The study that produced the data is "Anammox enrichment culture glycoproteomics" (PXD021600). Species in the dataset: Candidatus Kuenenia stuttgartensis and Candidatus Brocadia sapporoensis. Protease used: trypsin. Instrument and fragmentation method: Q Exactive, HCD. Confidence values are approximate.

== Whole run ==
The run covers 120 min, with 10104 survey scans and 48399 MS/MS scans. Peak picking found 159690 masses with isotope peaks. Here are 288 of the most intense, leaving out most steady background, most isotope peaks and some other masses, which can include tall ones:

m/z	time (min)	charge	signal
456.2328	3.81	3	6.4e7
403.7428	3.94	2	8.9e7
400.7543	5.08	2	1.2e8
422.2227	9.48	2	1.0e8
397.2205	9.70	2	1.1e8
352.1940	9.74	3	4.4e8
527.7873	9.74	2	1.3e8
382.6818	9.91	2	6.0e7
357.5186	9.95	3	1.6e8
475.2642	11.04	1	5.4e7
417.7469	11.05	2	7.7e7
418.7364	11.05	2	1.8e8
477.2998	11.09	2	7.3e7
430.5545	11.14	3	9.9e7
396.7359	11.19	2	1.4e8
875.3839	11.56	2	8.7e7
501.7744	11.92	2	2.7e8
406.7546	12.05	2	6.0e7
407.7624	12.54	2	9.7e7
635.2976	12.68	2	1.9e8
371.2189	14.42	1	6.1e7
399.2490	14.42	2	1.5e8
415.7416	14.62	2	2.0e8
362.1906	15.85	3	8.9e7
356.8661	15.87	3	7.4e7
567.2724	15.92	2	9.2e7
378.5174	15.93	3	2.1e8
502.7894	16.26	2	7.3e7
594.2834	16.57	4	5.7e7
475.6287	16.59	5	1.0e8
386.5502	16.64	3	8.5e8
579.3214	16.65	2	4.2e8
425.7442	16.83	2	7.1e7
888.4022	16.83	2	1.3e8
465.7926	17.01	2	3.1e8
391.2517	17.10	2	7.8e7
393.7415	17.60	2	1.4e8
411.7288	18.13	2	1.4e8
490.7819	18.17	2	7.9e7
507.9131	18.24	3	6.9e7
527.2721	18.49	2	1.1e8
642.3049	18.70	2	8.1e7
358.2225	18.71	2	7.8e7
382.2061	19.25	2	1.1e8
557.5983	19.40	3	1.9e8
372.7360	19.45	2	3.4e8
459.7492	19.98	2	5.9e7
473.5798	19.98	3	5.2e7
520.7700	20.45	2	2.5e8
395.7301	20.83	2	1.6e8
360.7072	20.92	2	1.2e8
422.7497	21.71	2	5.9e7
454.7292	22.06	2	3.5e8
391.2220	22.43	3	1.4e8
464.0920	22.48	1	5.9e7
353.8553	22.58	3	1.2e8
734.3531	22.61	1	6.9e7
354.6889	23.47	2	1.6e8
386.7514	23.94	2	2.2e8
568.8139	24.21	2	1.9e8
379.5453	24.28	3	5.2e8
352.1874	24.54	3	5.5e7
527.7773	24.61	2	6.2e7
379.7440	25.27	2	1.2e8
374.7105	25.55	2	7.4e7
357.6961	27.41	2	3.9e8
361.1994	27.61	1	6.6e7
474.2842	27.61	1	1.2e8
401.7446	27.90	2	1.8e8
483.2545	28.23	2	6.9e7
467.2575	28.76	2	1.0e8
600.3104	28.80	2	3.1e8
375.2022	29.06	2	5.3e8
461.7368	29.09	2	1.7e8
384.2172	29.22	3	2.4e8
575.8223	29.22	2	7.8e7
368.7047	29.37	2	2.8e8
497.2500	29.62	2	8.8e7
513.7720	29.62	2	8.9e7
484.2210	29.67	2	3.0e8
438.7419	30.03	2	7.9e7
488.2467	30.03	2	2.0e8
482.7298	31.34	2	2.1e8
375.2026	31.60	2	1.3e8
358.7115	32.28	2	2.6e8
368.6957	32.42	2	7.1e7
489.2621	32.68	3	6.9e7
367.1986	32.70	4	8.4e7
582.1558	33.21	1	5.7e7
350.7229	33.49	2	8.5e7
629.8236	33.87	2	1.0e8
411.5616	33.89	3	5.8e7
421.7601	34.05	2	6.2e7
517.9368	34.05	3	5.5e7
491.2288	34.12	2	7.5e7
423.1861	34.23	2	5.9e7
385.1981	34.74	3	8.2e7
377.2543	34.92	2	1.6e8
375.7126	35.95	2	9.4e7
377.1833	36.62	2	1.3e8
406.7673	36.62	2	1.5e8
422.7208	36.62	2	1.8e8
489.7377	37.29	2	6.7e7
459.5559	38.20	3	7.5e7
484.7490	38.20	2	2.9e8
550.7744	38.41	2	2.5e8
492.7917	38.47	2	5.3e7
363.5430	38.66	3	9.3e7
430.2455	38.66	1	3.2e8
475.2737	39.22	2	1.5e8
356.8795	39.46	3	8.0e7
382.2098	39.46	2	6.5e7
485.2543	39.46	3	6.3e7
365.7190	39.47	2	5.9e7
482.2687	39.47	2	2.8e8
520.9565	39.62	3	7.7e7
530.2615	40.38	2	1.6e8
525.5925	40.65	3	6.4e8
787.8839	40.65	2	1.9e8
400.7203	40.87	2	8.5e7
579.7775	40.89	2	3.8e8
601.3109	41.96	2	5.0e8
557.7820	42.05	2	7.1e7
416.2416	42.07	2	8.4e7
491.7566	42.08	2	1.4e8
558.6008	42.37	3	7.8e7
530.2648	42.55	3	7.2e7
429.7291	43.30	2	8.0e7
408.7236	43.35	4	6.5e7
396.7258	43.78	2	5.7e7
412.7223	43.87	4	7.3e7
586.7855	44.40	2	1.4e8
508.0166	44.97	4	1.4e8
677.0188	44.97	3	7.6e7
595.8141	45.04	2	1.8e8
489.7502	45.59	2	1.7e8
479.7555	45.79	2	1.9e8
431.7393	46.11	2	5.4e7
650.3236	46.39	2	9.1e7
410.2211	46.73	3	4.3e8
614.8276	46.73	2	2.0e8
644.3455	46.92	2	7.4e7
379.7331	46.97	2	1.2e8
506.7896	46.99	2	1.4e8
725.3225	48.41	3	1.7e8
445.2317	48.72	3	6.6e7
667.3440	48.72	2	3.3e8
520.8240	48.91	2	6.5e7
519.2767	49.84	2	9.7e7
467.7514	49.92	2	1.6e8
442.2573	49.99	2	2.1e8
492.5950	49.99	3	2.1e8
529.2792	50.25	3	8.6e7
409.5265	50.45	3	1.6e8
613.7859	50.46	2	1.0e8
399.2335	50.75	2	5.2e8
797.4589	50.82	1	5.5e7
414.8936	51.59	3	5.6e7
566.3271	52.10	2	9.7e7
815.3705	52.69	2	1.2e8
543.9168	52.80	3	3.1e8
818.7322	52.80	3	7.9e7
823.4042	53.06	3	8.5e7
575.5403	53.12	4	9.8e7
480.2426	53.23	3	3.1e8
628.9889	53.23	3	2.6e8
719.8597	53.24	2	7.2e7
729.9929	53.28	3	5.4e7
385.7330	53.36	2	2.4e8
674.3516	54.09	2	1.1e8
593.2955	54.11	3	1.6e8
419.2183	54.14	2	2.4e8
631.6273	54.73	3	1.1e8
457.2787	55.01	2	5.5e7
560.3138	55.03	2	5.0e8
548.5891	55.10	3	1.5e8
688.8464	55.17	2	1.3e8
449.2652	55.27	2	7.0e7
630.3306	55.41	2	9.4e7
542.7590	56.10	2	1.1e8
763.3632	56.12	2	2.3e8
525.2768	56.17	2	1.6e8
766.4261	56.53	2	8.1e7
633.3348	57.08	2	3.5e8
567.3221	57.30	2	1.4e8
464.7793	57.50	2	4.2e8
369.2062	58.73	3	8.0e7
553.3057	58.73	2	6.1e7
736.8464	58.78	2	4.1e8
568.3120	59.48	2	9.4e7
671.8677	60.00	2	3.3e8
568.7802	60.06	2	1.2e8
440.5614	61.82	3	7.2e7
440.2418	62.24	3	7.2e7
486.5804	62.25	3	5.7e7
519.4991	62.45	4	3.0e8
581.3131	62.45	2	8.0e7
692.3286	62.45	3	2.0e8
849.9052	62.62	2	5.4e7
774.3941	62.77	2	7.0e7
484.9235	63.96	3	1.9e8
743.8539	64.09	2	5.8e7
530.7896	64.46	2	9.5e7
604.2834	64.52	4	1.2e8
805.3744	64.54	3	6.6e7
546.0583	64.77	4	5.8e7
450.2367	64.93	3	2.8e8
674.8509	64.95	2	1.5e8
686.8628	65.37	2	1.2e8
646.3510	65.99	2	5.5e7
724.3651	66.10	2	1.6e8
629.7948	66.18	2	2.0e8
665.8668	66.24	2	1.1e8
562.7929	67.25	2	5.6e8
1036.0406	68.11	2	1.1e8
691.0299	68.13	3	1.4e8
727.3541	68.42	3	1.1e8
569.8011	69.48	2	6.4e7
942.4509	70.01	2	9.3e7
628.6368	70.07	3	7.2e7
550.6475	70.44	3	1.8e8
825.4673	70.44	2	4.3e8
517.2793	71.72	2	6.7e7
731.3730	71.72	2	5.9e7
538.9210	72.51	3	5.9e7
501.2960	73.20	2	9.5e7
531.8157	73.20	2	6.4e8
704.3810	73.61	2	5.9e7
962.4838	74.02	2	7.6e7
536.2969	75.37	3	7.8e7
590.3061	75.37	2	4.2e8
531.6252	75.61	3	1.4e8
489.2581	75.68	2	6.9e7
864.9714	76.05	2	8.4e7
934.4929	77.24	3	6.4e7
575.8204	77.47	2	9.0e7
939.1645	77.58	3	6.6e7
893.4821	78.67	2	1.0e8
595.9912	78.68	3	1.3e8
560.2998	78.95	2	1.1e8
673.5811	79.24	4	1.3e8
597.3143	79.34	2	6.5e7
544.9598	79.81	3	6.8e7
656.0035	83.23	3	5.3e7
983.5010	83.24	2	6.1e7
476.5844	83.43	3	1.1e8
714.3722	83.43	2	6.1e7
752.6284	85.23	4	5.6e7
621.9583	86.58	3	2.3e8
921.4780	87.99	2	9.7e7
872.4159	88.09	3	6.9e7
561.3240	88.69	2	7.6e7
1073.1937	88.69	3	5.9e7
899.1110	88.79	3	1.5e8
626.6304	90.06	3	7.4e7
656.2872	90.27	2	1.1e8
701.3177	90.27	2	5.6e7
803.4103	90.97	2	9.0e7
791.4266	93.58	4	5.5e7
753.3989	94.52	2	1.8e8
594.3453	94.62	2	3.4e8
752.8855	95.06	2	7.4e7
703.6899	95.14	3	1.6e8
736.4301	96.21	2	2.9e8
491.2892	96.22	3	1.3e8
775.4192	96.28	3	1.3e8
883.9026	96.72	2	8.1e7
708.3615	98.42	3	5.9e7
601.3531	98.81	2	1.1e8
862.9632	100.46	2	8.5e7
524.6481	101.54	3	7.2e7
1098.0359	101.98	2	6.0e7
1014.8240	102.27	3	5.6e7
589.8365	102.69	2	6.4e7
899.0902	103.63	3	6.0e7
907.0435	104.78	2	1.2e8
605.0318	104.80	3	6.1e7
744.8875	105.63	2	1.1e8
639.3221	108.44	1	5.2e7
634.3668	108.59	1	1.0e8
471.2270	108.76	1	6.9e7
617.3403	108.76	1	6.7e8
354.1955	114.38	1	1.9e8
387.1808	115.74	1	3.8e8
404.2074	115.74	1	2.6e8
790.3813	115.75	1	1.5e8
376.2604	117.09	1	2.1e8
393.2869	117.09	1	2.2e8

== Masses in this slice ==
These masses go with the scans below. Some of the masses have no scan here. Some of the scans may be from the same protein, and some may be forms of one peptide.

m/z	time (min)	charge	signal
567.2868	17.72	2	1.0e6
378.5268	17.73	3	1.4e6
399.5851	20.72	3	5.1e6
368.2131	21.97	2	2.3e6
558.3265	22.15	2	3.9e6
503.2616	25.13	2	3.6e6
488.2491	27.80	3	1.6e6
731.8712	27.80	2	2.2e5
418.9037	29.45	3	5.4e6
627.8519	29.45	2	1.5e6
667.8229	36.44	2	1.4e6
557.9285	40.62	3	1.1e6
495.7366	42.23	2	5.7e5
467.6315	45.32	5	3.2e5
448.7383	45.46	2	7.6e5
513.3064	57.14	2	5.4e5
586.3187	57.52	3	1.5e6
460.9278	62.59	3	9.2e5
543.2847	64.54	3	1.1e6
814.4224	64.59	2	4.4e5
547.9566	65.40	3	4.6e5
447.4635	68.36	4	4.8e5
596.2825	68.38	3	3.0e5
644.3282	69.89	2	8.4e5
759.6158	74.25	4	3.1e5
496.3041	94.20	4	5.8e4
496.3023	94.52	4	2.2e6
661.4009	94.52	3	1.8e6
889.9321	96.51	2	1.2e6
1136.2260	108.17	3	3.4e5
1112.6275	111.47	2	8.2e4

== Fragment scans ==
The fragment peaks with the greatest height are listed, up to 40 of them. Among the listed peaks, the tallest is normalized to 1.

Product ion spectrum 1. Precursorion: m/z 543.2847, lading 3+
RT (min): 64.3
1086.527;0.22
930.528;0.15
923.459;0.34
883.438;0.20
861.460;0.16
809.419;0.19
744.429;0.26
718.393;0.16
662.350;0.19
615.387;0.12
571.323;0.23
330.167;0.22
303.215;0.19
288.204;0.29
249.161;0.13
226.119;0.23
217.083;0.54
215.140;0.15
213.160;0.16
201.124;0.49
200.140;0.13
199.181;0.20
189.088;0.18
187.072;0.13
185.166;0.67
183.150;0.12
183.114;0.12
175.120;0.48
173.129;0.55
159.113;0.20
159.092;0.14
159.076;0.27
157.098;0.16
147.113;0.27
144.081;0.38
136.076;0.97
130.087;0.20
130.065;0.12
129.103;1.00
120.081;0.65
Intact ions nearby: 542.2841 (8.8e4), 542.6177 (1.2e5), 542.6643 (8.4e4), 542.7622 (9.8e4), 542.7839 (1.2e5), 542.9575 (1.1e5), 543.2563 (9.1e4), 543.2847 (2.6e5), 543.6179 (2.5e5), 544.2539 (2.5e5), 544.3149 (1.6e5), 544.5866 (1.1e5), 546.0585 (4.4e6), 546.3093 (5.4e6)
Candidate: VLSELYNFTEEKR
Conf.: 0.99
Runners-up: nothing close
Protein: dITP/XTP pyrophosphatase (kustc1104, Q1PXA0, Kuenenia stuttgartiensis)
Fragment assignments:
mz,ion
120.081,imm. F
136.076,imm. Y
175.120,y1
185.166,a2
213.160,b2
303.215,y2
330.167,int LSE
662.350,y5
809.419,y6
923.459,y7
1086.527,y8

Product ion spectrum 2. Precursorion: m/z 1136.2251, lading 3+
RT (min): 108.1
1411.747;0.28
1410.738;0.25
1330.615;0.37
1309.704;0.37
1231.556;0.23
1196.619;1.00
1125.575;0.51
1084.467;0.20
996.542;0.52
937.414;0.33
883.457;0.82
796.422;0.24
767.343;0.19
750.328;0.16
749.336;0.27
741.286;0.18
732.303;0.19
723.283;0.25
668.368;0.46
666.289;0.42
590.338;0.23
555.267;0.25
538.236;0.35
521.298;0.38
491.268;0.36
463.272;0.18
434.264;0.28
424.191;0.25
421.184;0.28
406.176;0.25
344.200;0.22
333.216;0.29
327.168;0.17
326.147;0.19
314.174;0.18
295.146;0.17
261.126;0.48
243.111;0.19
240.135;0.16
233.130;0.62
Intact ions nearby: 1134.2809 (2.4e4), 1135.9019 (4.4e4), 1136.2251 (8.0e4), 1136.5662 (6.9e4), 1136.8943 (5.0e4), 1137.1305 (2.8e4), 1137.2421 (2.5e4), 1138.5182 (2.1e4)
Candidate: GSGGFGYDPVFFVPYYNQTLAELSQFSTSVK picked at isotope +1
Conf.: 0.95
Runners-up: nothing close
Protein: dITP/XTP pyrophosphatase (kustc1104, Q1PXA0, Kuenenia stuttgartiensis)
Fragment assignments:
mz,ion
233.130,int PY-28
243.111,int NQ
261.126,int PY
295.146,int FF
314.174,int LAE
333.216,y3
344.200,int PVF
406.176,b5
424.191,int PYY
434.264,y4
491.268,int PVFF
521.298,y5
538.236,int PYYN
590.338,int PVFFV
666.289,int PYYNQ
668.368,y6
723.283,b8-18
741.286,b8
767.343,int PYYNQT
796.422,y7
883.457,y8
937.414,b10
996.542,y9
1084.467,b11
1125.575,y10
1196.619,y11
1231.556,b12
1309.704,y12
1330.615,b13
1410.738,y13
1411.747,y13 isotope

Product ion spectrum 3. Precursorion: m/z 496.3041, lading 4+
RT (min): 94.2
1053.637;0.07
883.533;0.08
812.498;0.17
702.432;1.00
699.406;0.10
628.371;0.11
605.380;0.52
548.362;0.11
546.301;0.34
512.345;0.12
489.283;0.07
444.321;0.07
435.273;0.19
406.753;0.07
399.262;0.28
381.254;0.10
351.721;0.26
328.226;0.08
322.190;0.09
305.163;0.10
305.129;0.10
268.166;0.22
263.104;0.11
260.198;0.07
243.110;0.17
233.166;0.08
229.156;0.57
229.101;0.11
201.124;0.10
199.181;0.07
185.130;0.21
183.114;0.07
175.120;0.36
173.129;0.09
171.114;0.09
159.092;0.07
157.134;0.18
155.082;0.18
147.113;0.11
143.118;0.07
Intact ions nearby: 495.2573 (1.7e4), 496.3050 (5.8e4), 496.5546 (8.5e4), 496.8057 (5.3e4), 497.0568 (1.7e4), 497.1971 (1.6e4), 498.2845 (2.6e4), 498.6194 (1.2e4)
Candidate: KKEEILAIAGNIPGIIFR
Conf.: 0.99
Runners-up: nothing close
Protein: dITP/XTP pyrophosphatase (kustc1104, Q1PXA0, Kuenenia stuttgartiensis)
Fragment assignments:
mz,ion
143.118,int GI-28
155.082,int PG
157.134,int LA-28
171.114,int GI
175.120,y1
185.130,int LA
243.110,int AGN
268.166,int IPG
305.163,y2-17
322.190,y2
351.721,y6^2
381.254,int IPGI
406.753,b7^2
435.273,y3
548.362,y4
605.380,y5
628.371,b5
702.432,y6
812.498,b7
1053.637,b10

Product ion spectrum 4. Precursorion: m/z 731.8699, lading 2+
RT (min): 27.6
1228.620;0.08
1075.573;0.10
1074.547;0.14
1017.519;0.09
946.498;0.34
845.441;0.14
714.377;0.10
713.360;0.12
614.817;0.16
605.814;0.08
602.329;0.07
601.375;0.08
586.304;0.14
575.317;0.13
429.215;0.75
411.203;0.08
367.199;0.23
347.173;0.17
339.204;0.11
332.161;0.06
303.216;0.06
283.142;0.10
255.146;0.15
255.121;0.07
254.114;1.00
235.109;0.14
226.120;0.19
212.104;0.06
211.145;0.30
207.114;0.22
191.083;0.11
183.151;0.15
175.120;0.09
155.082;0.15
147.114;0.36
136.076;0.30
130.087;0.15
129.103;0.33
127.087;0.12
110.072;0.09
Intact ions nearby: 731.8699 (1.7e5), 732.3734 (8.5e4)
Candidate: YAGPGATDEANIRK
Conf.: 0.99
Runners-up: nothing close
Protein: dITP/XTP pyrophosphatase (kustc1104, Q1PXA0, Kuenenia stuttgartiensis)
Fragment assignments:
mz,ion
129.103,y1-18
130.087,y1-17
136.076,imm. Y
147.114,y1
207.114,a2
212.104,int GPG
226.120,int AGP
235.109,b2
283.142,int AGPG
303.216,y2
586.304,y11^2
601.375,y5
605.814,y12-18^2
614.817,y12^2
845.441,y7
946.498,y8
1017.519,y9
1074.547,y10
1228.620,y12

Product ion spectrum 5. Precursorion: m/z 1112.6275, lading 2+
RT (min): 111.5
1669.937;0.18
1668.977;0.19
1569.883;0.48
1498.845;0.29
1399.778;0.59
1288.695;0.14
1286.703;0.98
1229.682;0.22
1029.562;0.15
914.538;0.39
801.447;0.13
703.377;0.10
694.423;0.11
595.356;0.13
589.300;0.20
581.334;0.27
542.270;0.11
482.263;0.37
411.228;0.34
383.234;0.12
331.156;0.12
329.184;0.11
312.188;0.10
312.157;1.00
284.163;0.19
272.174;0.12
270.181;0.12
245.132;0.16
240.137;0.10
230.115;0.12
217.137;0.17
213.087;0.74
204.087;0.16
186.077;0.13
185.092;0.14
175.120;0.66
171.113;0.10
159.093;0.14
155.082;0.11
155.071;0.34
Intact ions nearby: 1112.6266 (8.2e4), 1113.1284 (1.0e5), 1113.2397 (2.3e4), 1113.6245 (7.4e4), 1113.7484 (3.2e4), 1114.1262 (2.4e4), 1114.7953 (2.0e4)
Candidate: MLPDVVAVIGSLDIVLGEIDR
Conf.: 0.99
Runners-up: nothing close
Protein: NADH-quinone oxidoreductase subunit D (nuoD, Q1PWG8, Kuenenia stuttgartiensis)
Fragment assignments:
mz,ion
171.113,int VA
175.120,y1
185.092,int PD-28
213.087,int PD
217.137,a2
245.132,b2
270.181,int VVA
312.157,int PDV
411.228,int PDVV
482.263,int PDVVA
581.334,int PDVVAV
589.300,y5
801.447,y7
914.538,y8
1029.562,y9
1229.682,y11
1286.703,y12
1399.778,y13
1498.845,y14
1569.883,y15
1668.977,y16

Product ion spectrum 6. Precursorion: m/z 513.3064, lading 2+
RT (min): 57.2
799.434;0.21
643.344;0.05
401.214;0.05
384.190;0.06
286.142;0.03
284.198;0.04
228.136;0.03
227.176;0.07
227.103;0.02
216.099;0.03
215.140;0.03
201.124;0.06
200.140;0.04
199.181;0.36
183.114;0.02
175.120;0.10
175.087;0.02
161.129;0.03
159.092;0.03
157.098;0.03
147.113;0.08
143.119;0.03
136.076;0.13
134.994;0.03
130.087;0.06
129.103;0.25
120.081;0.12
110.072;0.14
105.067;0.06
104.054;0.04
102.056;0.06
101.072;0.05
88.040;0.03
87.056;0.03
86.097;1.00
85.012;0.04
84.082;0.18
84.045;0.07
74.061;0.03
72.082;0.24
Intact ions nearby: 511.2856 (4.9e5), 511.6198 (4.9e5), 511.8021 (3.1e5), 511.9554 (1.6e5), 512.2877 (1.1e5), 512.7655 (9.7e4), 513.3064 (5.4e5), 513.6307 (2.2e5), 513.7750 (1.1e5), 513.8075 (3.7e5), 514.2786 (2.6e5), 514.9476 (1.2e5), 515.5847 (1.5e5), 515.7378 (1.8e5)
Candidate: LIGVEIPER
Conf.: 0.95
Runners-up: nothing close
Protein: NADH-quinone oxidoreductase subunit D (nuoD, Q1PWG8, Kuenenia stuttgartiensis)
Fragment assignments:
mz,ion
72.082,imm. V
84.045,imm. E-18
86.097,imm. L/I
102.056,imm. E
129.103,int GV-28
157.098,int GV
175.120,y1
199.181,a2
227.103,int PE
227.176,b2
284.198,b3
286.142,int GVE
384.190,y3-17
401.214,y3
643.344,y5
799.434,y7

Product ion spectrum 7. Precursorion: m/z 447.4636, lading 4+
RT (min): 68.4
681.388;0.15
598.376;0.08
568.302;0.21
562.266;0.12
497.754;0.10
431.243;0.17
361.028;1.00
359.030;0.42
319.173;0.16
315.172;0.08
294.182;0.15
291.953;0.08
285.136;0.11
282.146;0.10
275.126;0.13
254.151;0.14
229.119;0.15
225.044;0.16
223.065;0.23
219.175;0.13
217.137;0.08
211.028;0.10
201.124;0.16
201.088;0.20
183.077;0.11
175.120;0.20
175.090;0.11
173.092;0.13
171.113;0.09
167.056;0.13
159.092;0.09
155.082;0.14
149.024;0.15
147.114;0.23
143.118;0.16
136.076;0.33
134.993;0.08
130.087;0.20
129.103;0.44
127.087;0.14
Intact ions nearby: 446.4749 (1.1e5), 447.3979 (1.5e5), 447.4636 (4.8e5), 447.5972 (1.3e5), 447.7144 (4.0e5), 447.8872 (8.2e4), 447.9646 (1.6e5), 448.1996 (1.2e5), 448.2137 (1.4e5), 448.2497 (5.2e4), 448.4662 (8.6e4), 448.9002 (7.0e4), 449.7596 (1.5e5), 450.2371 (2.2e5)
Candidate: EAVETNMEAMIHHFK
Conf.: 0.90
Runners-up: nothing close
Protein: NADH-quinone oxidoreductase subunit D (nuoD, Q1PWG8, Kuenenia stuttgartiensis)
Fragment assignments:
mz,ion
129.103,y1-18
130.087,y1-17
147.114,y1
173.092,a2
183.077,b2-18
201.088,b2
282.146,b3-18
294.182,y2
431.243,y3
497.754,y8-18^2
568.302,y4
681.388,y5

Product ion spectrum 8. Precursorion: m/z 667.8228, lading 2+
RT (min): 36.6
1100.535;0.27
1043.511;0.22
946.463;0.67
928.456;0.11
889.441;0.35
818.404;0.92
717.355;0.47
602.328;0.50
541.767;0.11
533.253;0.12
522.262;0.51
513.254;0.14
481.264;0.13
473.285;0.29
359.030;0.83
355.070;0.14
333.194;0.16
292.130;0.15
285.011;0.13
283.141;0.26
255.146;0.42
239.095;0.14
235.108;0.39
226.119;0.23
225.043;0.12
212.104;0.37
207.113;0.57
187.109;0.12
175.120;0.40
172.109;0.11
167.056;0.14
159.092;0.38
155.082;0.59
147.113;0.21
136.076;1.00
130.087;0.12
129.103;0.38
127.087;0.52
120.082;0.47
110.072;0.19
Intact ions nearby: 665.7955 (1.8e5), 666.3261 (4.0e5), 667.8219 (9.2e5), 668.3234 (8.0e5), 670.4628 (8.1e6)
Compared with scan 4, the neutral mass is about 128.09 Da lighter. The peaks in common include scan 4's b2. Moved by the same mass: scan 4's y2 to 175.120 (y1 here), y5 to 473.285 (y4 here), y7 to 717.355 (y6 here), y8 to 818.404 (y7 here), y9 to 889.441 (y8 here).
Candidate: YAGPGATDEANIR
Conf.: 0.99
Runners-up: nothing close
Protein: dITP/XTP pyrophosphatase (kustc1104, Q1PXA0, Kuenenia stuttgartiensis)
Fragment assignments:
mz,ion
127.087,int GP-28
136.076,imm. Y
155.082,int GP
175.120,y1
207.113,a2
212.104,int GPG
226.119,int AGP
235.108,b2
283.141,int AGPG
292.130,b3
473.285,y4
513.254,y10-18^2
522.262,y10^2
541.767,y11-18^2
602.328,y5
717.355,y6
818.404,y7
889.441,y8
928.456,y9-18
946.463,y9
1043.511,y10
1100.535,y11

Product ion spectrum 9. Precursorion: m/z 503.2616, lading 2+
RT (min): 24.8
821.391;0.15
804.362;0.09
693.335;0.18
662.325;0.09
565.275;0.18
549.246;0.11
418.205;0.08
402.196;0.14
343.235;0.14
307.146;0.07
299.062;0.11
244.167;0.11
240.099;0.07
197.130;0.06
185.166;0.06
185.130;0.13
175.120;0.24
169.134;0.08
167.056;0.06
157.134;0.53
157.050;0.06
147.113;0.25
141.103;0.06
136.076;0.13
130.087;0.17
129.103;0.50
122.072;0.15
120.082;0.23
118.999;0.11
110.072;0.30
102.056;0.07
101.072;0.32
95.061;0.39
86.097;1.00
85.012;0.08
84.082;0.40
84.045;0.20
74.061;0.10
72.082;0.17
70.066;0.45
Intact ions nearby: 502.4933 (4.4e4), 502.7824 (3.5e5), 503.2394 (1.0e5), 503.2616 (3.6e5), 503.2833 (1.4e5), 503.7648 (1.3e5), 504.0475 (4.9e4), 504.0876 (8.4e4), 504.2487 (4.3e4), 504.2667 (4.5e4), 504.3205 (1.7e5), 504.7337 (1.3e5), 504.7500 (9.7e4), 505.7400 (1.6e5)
Candidate: ALQQFNER
Conf.: 0.99
Runners-up: nothing close
Protein: dITP/XTP pyrophosphatase (kustc1104, Q1PXA0, Kuenenia stuttgartiensis)
Fragment assignments:
mz,ion
84.045,imm. E-18
86.097,imm. L/I
101.072,imm. Q
102.056,imm. E
120.082,imm. F
157.134,a2
175.120,y1
185.130,b2
402.196,y6-18^2
418.205,y3
565.275,y4
693.335,y5
804.362,y6-17
821.391,y6

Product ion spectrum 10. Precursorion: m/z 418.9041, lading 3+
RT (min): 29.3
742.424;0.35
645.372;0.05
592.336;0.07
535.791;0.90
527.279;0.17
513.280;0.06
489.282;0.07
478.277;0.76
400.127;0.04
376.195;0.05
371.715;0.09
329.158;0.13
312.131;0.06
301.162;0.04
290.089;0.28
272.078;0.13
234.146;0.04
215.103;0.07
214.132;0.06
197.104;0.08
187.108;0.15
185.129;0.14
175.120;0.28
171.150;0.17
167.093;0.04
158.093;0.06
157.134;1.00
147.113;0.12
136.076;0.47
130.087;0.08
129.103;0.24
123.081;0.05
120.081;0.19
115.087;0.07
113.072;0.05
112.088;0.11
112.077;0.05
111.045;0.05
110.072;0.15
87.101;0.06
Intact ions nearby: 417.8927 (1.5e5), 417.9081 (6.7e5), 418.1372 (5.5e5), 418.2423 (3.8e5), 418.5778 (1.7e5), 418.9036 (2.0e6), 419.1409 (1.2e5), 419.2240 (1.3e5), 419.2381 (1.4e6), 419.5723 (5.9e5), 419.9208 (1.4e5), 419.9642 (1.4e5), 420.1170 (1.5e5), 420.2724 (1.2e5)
Candidate: ALN[Deamidated]GRPGVLSNR
Conf.: 0.99
Runners-up: nothing close
Protein: dITP/XTP pyrophosphatase (kustc1104, Q1PXA0, Kuenenia stuttgartiensis)
Fragment assignments:
mz,ion
112.088,imm. R-17
157.134,a2
158.093,y1-17
175.120,y1
185.129,b2
214.132,int GR
329.158,int N[Deamidated]GR
371.715,y7^2
376.195,y3
478.277,y9^2
489.282,y4
513.280,b5
527.279,y10-17^2
535.791,y10^2
592.336,y11^2
645.372,y6
742.424,y7

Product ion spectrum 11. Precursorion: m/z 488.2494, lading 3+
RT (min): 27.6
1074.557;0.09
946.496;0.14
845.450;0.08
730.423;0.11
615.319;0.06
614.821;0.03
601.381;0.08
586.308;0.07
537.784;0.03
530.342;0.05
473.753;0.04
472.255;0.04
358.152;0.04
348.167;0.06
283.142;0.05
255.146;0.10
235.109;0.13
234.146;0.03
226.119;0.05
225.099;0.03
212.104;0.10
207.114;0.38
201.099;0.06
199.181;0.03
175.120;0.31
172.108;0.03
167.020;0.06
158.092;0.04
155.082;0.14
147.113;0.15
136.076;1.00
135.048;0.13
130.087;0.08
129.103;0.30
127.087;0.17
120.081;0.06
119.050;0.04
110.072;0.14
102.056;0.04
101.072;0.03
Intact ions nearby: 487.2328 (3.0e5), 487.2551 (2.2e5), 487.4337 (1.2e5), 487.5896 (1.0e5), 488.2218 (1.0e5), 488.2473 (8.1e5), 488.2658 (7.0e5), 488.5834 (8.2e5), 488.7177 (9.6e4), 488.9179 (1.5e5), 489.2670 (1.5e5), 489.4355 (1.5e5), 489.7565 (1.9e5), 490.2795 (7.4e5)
Same neutral mass as scan 4, at another charge and at about the same time. Recurring here: scan 4's b2, y1, y5, y7, y8, y10, y11^2 and y12^2.
Candidate: YAGPGATDEANIRK
Conf.: 0.99
Runners-up: nothing close
Protein: dITP/XTP pyrophosphatase (kustc1104, Q1PXA0, Kuenenia stuttgartiensis)
Fragment assignments:
mz,ion
102.056,imm. E
127.087,int GP-28
129.103,y1-18
130.087,y1-17
136.076,imm. Y
147.113,y1
155.082,int GP
207.114,a2
212.104,int GPG
226.119,int AGP
235.109,b2
283.142,int AGPG
473.753,y8^2
530.342,y4
537.784,y10^2
586.308,y11^2
601.381,y5
614.821,y12^2
730.423,y6
845.450,y7
946.496,y8
1074.557,y10

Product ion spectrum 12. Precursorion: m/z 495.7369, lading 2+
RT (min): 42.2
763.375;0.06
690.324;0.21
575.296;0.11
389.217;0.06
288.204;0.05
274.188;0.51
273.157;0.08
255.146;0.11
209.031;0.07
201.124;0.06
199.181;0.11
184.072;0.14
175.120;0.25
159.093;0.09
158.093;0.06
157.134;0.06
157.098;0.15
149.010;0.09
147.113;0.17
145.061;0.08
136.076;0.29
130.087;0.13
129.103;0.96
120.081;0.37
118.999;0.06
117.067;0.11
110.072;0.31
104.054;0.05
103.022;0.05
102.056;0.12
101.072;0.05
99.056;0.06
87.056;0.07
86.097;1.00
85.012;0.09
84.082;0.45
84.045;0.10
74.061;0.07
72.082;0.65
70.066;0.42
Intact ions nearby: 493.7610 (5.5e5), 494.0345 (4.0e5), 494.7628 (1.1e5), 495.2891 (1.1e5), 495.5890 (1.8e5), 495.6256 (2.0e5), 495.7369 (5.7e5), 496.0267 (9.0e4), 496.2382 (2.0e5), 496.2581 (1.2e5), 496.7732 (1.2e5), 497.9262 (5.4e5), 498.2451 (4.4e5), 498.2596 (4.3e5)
Candidate: GSGVDWDVR
Conf.: 0.99
Runners-up: nothing close
Protein: NADH-quinone oxidoreductase subunit D (nuoD, Q1PWG8, Kuenenia stuttgartiensis)
Fragment assignments:
mz,ion
72.082,imm. V
117.067,a2
145.061,b2
158.093,y1-17
159.093,imm. W
175.120,y1
184.072,b3-18
274.188,y2
389.217,y3
575.296,y4
690.324,y5

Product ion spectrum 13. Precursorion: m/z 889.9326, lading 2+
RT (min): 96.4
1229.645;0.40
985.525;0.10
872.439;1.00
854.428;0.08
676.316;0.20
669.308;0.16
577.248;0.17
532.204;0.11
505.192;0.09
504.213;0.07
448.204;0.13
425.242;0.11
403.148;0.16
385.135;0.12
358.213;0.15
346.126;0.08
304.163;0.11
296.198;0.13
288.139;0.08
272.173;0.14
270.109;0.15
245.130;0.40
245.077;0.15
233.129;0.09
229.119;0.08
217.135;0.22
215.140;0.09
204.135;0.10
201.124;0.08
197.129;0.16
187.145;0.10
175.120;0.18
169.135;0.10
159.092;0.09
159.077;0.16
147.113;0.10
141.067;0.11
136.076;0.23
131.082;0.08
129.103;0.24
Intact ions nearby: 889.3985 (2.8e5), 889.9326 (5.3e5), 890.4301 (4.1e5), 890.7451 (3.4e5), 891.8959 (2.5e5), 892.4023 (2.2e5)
Candidate: GTEDFPFIPVVEEDGK
Conf.: 0.99
Runners-up: nothing close
Protein: dITP/XTP pyrophosphatase (kustc1104, Q1PXA0, Kuenenia stuttgartiensis)
Fragment assignments:
mz,ion
129.103,y1-18
131.082,a2
141.067,b2-18
147.113,y1
159.077,b2
169.135,int PV-28
197.129,int PV
201.124,int VE-28
204.135,y2
217.135,int FP-28
229.119,int VE
245.077,int ED
245.130,int FP
270.109,b3-18
296.198,int PVV
346.126,int TED
358.213,int PFI
385.135,b4-18
403.148,b4
425.242,int PVVE
448.204,y4
532.204,b5-18
577.248,y5
669.308,int PVVEED
676.316,y6
854.428,y8-18
872.439,y8
985.525,y9
1229.645,y11

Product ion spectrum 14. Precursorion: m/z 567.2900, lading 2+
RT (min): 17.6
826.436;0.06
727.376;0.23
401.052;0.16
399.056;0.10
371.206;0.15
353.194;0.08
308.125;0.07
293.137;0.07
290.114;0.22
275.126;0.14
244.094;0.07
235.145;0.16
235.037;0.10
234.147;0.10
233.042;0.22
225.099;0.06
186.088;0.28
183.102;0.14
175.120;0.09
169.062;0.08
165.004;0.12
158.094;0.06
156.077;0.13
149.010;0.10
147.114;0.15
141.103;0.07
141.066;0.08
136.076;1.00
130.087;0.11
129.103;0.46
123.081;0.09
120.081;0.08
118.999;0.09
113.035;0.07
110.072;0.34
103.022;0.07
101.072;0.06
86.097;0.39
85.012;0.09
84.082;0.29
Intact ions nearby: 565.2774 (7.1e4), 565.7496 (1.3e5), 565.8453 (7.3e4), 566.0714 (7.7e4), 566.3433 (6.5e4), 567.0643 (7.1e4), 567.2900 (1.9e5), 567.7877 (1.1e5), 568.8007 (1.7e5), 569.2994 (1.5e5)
Candidate: GSYVNEIHSK
Conf.: 0.90
Runners-up: nothing close
Protein: dITP/XTP pyrophosphatase (kustc1104, Q1PXA0, Kuenenia stuttgartiensis)
Fragment assignments:
mz,ion
84.082,imm. K-17
86.097,imm. L/I
110.072,imm. H
129.103,y1-18
130.087,y1-17
136.076,imm. Y
147.114,y1
225.099,int HS
234.147,y2
244.094,int NE
290.114,b3-18
308.125,b3
353.194,y3-18
371.206,y3
727.376,y6

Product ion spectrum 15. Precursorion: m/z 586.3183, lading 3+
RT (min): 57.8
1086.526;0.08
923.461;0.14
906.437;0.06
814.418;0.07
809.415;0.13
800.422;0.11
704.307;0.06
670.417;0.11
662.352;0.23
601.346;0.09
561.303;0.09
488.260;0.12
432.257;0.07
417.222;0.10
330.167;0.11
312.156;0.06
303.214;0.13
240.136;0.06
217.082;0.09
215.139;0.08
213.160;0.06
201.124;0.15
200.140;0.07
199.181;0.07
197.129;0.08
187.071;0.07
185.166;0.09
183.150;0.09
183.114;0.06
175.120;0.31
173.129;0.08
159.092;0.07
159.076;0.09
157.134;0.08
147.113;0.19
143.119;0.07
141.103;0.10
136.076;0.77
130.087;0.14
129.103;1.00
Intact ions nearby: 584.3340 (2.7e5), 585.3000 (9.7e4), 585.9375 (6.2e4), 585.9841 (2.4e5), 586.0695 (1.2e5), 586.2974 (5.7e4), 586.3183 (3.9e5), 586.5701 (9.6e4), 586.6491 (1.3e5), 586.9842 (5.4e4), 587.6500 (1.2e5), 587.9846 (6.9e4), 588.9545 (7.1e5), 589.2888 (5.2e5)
Candidate: KVLSELYNFTEEKR picked at isotope +1
Conf.: 0.99
Runners-up: nothing close
Protein: dITP/XTP pyrophosphatase (kustc1104, Q1PXA0, Kuenenia stuttgartiensis)
Fragment assignments:
mz,ion
136.076,imm. Y
175.120,y1
303.214,y2
312.156,int LSE-18
330.167,int LSE
432.257,y3
561.303,y4
662.352,y5
670.417,b6
809.415,y6
814.418,y13^2
906.437,y7-17
923.461,y7
1086.526,y8

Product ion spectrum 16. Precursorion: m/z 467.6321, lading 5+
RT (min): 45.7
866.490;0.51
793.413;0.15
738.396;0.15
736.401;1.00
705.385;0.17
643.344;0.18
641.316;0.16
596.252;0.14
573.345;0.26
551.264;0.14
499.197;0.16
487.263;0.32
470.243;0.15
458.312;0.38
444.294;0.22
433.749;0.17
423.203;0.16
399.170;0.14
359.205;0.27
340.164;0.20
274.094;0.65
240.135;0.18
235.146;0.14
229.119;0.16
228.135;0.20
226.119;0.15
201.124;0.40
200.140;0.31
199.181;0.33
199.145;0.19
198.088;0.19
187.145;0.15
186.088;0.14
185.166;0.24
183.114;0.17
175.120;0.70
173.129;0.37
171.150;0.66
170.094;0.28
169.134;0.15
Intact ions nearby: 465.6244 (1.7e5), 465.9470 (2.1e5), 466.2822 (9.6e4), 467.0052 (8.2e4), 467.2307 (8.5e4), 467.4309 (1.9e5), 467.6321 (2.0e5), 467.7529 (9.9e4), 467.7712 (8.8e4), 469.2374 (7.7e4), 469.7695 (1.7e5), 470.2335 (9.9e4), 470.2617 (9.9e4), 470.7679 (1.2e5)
Candidate: TTHMMSINMGPQHPSTHGVLR picked at isotope +2
Conf.: 0.90
Runners-up: nothing close
Protein: NADH-quinone oxidoreductase subunit D (nuoD, Q1PWG8, Kuenenia stuttgartiensis)
Fragment assignments:
mz,ion
175.120,y1
340.164,b3
423.203,int HPST
433.749,y8^2
444.294,y4
643.344,y12^2
866.490,y8

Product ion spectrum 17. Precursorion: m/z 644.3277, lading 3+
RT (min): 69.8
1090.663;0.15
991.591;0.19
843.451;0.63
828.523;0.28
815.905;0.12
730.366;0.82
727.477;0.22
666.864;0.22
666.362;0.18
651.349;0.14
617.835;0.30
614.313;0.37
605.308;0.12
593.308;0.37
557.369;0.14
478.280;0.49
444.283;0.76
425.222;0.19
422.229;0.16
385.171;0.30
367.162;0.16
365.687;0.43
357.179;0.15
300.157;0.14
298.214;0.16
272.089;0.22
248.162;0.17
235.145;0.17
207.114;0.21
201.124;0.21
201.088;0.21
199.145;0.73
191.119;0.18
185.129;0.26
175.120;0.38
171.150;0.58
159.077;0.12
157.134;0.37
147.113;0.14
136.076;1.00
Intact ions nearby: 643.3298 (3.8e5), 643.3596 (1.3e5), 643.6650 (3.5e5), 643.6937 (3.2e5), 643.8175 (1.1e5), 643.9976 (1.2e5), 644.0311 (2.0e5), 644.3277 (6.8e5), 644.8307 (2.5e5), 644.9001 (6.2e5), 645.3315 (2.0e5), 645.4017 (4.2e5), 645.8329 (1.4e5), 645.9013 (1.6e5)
Candidate: GELGFYIVSDGSNRPYR picked at isotope +1
Conf.: 0.55
Runners-up: nothing close
Protein: NADH-quinone oxidoreductase subunit D (nuoD, Q1PWG8, Kuenenia stuttgartiensis), if the peptide is right
Fragment assignments:
mz,ion
136.076,imm. Y
159.077,a2
175.120,y1
300.157,b3
357.179,b4
425.222,y7^2
815.905,y14^2

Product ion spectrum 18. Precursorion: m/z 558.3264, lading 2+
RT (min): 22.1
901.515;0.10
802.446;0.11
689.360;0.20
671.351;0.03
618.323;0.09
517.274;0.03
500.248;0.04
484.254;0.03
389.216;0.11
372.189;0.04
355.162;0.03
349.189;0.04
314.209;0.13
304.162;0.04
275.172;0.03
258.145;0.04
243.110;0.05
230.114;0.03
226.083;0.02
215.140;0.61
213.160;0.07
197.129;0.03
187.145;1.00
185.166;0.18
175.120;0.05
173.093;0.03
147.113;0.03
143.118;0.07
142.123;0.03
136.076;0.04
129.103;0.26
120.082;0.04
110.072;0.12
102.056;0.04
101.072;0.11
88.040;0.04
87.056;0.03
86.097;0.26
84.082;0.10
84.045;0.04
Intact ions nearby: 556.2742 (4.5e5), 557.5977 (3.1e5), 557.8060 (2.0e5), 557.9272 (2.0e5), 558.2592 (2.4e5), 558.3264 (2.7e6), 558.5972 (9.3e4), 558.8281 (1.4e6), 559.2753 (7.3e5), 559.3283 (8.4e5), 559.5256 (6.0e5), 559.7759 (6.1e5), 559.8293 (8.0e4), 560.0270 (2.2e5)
Candidate: TIVIATQNQK
Conf.: 0.99
Runners-up: nothing close
Protein: dITP/XTP pyrophosphatase (kustc1104, Q1PXA0, Kuenenia stuttgartiensis)
Fragment assignments:
mz,ion
84.045,imm. Q-17
84.082,imm. K-17
86.097,imm. L/I
87.056,imm. N
101.072,imm. Q
129.103,y1-18
147.113,y1
173.093,int AT
185.166,int IV-28
187.145,a2
197.129,b2-18
213.160,int IV
215.140,b2
230.114,int TQ
243.110,int QN
258.145,y2-17
275.172,y2
314.209,b3
372.189,y3-17
389.216,y3
500.248,y4-17
517.274,y4
618.323,y5
671.351,y6-18
689.360,y6
802.446,y7
901.515,y8

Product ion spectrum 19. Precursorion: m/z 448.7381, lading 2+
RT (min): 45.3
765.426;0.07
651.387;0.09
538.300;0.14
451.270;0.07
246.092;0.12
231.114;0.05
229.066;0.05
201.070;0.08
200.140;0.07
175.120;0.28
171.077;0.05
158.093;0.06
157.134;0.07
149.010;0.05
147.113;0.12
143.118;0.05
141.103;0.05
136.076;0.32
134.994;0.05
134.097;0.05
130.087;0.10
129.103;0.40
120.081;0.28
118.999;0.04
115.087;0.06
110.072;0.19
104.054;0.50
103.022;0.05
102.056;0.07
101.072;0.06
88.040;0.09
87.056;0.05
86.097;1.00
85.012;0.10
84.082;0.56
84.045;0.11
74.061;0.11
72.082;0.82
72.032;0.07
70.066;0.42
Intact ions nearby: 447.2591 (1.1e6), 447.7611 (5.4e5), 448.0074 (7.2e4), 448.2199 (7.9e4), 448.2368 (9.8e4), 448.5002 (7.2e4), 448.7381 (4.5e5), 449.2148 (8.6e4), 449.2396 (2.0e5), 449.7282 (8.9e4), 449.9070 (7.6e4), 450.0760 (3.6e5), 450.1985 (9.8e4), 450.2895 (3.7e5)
Candidate: MNLSYIR
Conf.: 0.99
Runners-up: nothing close
Protein: NADH-quinone oxidoreductase subunit D (nuoD, Q1PWG8, Kuenenia stuttgartiensis)
Fragment assignments:
mz,ion
86.097,imm. L/I
87.056,imm. N
104.054,imm. M
136.076,imm. Y
158.093,y1-17
175.120,y1
229.066,b2-17
246.092,b2
451.270,y3
538.300,y4
651.387,y5
765.426,y6

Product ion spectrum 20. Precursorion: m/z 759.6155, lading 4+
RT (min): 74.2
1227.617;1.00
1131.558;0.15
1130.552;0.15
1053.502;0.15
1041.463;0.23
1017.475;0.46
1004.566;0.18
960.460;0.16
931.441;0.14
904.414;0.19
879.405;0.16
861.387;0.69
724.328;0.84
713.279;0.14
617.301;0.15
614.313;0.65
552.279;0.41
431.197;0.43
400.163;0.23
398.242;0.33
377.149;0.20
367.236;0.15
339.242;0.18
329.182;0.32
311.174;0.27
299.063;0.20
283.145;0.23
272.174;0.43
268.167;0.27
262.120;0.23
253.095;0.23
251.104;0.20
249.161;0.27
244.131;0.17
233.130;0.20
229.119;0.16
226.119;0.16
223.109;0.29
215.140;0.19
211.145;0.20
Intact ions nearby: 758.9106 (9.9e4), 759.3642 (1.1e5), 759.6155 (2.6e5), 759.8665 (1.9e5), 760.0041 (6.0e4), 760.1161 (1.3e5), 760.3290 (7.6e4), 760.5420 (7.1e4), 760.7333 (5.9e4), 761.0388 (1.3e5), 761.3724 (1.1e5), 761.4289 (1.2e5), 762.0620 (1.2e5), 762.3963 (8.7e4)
Candidate: KAEPYSSYDKYDFNVPLGVHGDVYDR picked at isotope +1
Conf.: 0.90
Runners-up: nothing close
Protein: NADH-quinone oxidoreductase subunit D (nuoD, Q1PWG8, Kuenenia stuttgartiensis)
Fragment assignments:
mz,ion
211.145,int PL
223.109,int YS-28
244.131,int DK
251.104,int YS
262.120,int FN
268.167,int PLG
311.174,b3-18
329.182,b3
367.236,int VPLG
377.149,int DFN
431.197,y7^2
552.279,y4
614.313,y11^2
713.279,int PYSSYD
724.328,y6
861.387,y7
904.414,b15^2
960.460,y8
1017.475,y9
1041.463,b9
1130.552,y10
1131.558,y10 isotope
1227.617,y11

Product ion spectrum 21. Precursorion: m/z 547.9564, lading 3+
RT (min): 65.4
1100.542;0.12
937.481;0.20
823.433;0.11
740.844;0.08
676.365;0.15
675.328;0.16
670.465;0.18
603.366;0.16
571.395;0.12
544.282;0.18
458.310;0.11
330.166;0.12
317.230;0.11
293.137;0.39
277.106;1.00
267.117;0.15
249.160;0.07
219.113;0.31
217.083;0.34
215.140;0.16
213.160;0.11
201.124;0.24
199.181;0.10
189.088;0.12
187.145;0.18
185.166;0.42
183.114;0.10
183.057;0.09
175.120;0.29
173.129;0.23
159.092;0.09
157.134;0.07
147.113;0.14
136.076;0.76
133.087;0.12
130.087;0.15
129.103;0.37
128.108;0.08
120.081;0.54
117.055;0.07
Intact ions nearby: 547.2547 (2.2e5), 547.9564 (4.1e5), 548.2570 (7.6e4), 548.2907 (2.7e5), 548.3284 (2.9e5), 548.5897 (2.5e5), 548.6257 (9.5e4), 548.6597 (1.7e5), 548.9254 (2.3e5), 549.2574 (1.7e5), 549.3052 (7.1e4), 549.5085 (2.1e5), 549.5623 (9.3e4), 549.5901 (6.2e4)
Compared with scan 1, this peptide measures about 14.02 Da heavier. The peaks in common include that scan's b2 and y1. Moved by the same mass: scan 1's y2 to 317.230, y5 to 676.365, y6 to 823.433, y7 to 937.481, y8 to 1100.542.
Candidate: VLSELYNFTEEK[Methyl]R
Conf.: 0.75
Runners-up: VLSELYNFTE[Methyl]EKR - 0.05; VLSELYNFTEE[Methyl]KR - 0.05
Too few site-determining ions to place the modification firmly.
Protein: dITP/XTP pyrophosphatase (kustc1104, Q1PXA0, Kuenenia stuttgartiensis)
Fragment assignments (best match):
mz,ion
120.081,imm. F
136.076,imm. Y
175.120,y1
185.166,a2
213.160,b2
317.230,y2
330.166,int LSE
676.365,y5
823.433,y6
937.481,y7
1100.542,y8

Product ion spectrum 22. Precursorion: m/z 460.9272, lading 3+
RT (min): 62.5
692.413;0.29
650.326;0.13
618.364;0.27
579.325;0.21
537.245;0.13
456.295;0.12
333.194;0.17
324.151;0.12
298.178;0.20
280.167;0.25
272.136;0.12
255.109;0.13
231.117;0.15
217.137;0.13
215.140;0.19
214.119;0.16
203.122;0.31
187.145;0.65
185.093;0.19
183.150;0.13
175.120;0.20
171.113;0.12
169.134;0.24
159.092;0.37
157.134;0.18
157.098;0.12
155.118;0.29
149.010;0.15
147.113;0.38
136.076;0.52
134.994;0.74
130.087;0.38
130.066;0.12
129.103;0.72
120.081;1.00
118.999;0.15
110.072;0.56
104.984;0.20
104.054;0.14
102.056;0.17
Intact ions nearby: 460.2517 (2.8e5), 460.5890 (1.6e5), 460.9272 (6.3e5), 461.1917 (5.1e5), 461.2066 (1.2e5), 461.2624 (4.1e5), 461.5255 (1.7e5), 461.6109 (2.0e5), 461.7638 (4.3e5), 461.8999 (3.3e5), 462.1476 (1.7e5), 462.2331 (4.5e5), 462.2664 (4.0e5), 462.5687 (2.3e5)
Candidate: IGGVAHDLPGGFLK
Conf.: 0.90
Runners-up: nothing close
Protein: NADH-quinone oxidoreductase subunit D (nuoD, Q1PWG8, Kuenenia stuttgartiensis)
Fragment assignments:
mz,ion
110.072,imm. H
120.081,imm. F
129.103,y1-18
130.087,y1-17
147.113,y1
171.113,b2
214.119,int GGV
618.364,y6
650.326,b7

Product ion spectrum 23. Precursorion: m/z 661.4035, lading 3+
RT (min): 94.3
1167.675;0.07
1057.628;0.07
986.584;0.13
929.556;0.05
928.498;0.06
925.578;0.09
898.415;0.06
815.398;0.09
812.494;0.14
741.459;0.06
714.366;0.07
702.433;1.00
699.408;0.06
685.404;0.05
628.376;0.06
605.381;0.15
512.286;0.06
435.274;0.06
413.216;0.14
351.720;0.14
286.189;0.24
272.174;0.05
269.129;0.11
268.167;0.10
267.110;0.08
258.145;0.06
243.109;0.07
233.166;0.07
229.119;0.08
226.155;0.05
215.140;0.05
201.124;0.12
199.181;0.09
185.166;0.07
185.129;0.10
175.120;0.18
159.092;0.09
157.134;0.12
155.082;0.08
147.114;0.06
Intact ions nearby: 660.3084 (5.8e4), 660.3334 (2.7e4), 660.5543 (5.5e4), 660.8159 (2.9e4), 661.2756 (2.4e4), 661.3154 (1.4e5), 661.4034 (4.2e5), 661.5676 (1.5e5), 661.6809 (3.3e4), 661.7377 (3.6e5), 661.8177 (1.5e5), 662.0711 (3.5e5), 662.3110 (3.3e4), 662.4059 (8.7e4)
Same neutral mass as scan 3, at another charge and at about the same time. Recurring here: scan 3's b5, b7, y1, y3, y5, y6 and y6^2.
Candidate: KKEEILAIAGNIPGIIFR
Conf.: 0.99
Runners-up: nothing close
Protein: dITP/XTP pyrophosphatase (kustc1104, Q1PXA0, Kuenenia stuttgartiensis)
Fragment assignments:
mz,ion
155.082,int PG
157.134,int LA-28
175.120,y1
185.129,int LA
243.109,int AGN
258.145,b4^2
268.167,int IPG
351.720,y6^2
435.274,y3
605.381,y5
628.376,b5
685.404,y6-17
702.433,y6
741.459,b6
812.494,b7
925.578,b8
929.556,y8
986.584,y9
1057.628,y10
1167.675,b11

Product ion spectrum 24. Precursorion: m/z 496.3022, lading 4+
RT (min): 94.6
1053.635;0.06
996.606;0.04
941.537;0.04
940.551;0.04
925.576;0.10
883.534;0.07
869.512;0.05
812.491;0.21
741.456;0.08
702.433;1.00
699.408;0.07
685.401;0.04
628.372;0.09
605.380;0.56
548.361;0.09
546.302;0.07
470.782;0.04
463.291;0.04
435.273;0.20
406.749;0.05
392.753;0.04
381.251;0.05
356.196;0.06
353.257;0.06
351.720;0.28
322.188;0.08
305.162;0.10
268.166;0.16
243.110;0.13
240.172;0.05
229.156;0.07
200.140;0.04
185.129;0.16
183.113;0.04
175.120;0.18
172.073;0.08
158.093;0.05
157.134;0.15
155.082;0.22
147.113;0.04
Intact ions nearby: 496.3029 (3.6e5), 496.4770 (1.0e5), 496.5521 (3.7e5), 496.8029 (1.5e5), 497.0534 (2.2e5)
The same precursor as scan 3 and at about the same time. The peaks in common include scan 3's b10, y1, y2, y3, y4, y5, y6 and y6^2.
Candidate: KKEEILAIAGNIPGIIFR
Conf.: 0.99
Runners-up: nothing close
Protein: dITP/XTP pyrophosphatase (kustc1104, Q1PXA0, Kuenenia stuttgartiensis)
Fragment assignments:
mz,ion
155.082,int PG
157.134,int LA-28
158.093,y1-17
172.073,int GN
175.120,y1
185.129,int LA
240.172,b2-17
243.110,int AGN
268.166,int IPG
305.162,y2-17
322.188,y2
351.720,y6^2
356.196,int IAGN
381.251,int IPGI
406.749,b7^2
435.273,y3
463.291,b8^2
548.361,y4
605.380,y5
628.372,b5
685.401,y6-17
702.433,y6
741.456,b6
812.491,b7
925.576,b8
996.606,b9
1053.635,b10

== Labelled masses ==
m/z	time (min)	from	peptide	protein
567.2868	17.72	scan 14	GSYVNEIHSK	dITP/XTP pyrophosphatase (Q1PXA0)
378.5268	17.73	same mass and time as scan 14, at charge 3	GSYVNEIHSK	dITP/XTP pyrophosphatase (Q1PXA0)
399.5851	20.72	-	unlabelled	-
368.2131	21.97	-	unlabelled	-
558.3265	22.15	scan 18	TIVIATQNQK	dITP/XTP pyrophosphatase (Q1PXA0)
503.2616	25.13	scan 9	ALQQFNER	dITP/XTP pyrophosphatase (Q1PXA0)
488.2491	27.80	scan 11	YAGPGATDEANIRK	dITP/XTP pyrophosphatase (Q1PXA0)
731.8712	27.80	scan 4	YAGPGATDEANIRK	dITP/XTP pyrophosphatase (Q1PXA0)
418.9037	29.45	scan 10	ALN[Deamidated]GRPGVLSNR	dITP/XTP pyrophosphatase (Q1PXA0)
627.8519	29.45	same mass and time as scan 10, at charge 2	ALN[Deamidated]GRPGVLSNR	dITP/XTP pyrophosphatase (Q1PXA0)
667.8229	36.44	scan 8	YAGPGATDEANIR	dITP/XTP pyrophosphatase (Q1PXA0)
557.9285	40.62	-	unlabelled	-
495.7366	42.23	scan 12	GSGVDWDVR	nuoD
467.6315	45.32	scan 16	TTHMMSINMGPQHPSTHGVLR picked at isotope +2	nuoD
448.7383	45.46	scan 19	MNLSYIR	nuoD
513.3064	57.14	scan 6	LIGVEIPER	nuoD
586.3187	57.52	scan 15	KVLSELYNFTEEKR picked at isotope +1	dITP/XTP pyrophosphatase (Q1PXA0)
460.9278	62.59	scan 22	IGGVAHDLPGGFLK	nuoD
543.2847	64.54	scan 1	VLSELYNFTEEKR	dITP/XTP pyrophosphatase (Q1PXA0)
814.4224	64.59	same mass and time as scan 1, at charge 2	VLSELYNFTEEKR	dITP/XTP pyrophosphatase (Q1PXA0)
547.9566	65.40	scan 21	VLSELYNFTEEK[Methyl]R (site uncertain)	dITP/XTP pyrophosphatase (Q1PXA0)
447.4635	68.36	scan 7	EAVETNMEAMIHHFK	nuoD
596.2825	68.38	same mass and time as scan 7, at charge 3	EAVETNMEAMIHHFK	nuoD
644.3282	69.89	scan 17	GELGFYIVSDGSNRPYR picked at isotope +1 (uncertain)	nuoD, if the peptide is right
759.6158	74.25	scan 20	KAEPYSSYDKYDFNVPLGVHGDVYDR picked at isotope +1	nuoD
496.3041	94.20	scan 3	KKEEILAIAGNIPGIIFR	dITP/XTP pyrophosphatase (Q1PXA0)
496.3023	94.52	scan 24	KKEEILAIAGNIPGIIFR	dITP/XTP pyrophosphatase (Q1PXA0)
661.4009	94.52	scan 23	KKEEILAIAGNIPGIIFR	dITP/XTP pyrophosphatase (Q1PXA0)
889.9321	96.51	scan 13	GTEDFPFIPVVEEDGK	dITP/XTP pyrophosphatase (Q1PXA0)
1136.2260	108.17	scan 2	GSGGFGYDPVFFVPYYNQTLAELSQFSTSVK picked at isotope +1	dITP/XTP pyrophosphatase (Q1PXA0)
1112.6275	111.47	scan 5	MLPDVVAVIGSLDIVLGEIDR	nuoD

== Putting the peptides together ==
- Scans 1, 2, 3, 4, 8, 9, 10, 11, 13, 14, 15, 18, 21, 23 and 24: 11 peptides of dITP/XTP pyrophosphatase (kustc1104, Q1PXA0, Kuenenia stuttgartiensis). These scans cover residues 2-55, 87-125, 159-189 and 198-205 of its 213 residues.
- Scans 5, 6, 7, 12, 16, 19, 20 and 22: 8 peptides of NADH-quinone oxidoreductase subunit D (nuoD, Q1PWG8, Kuenenia stuttgartiensis). These scans cover residues 9-29, 91-99, 155-175, 228-262, 302-316 and 376-396 of its 396 residues. Scan 17 may belong here too.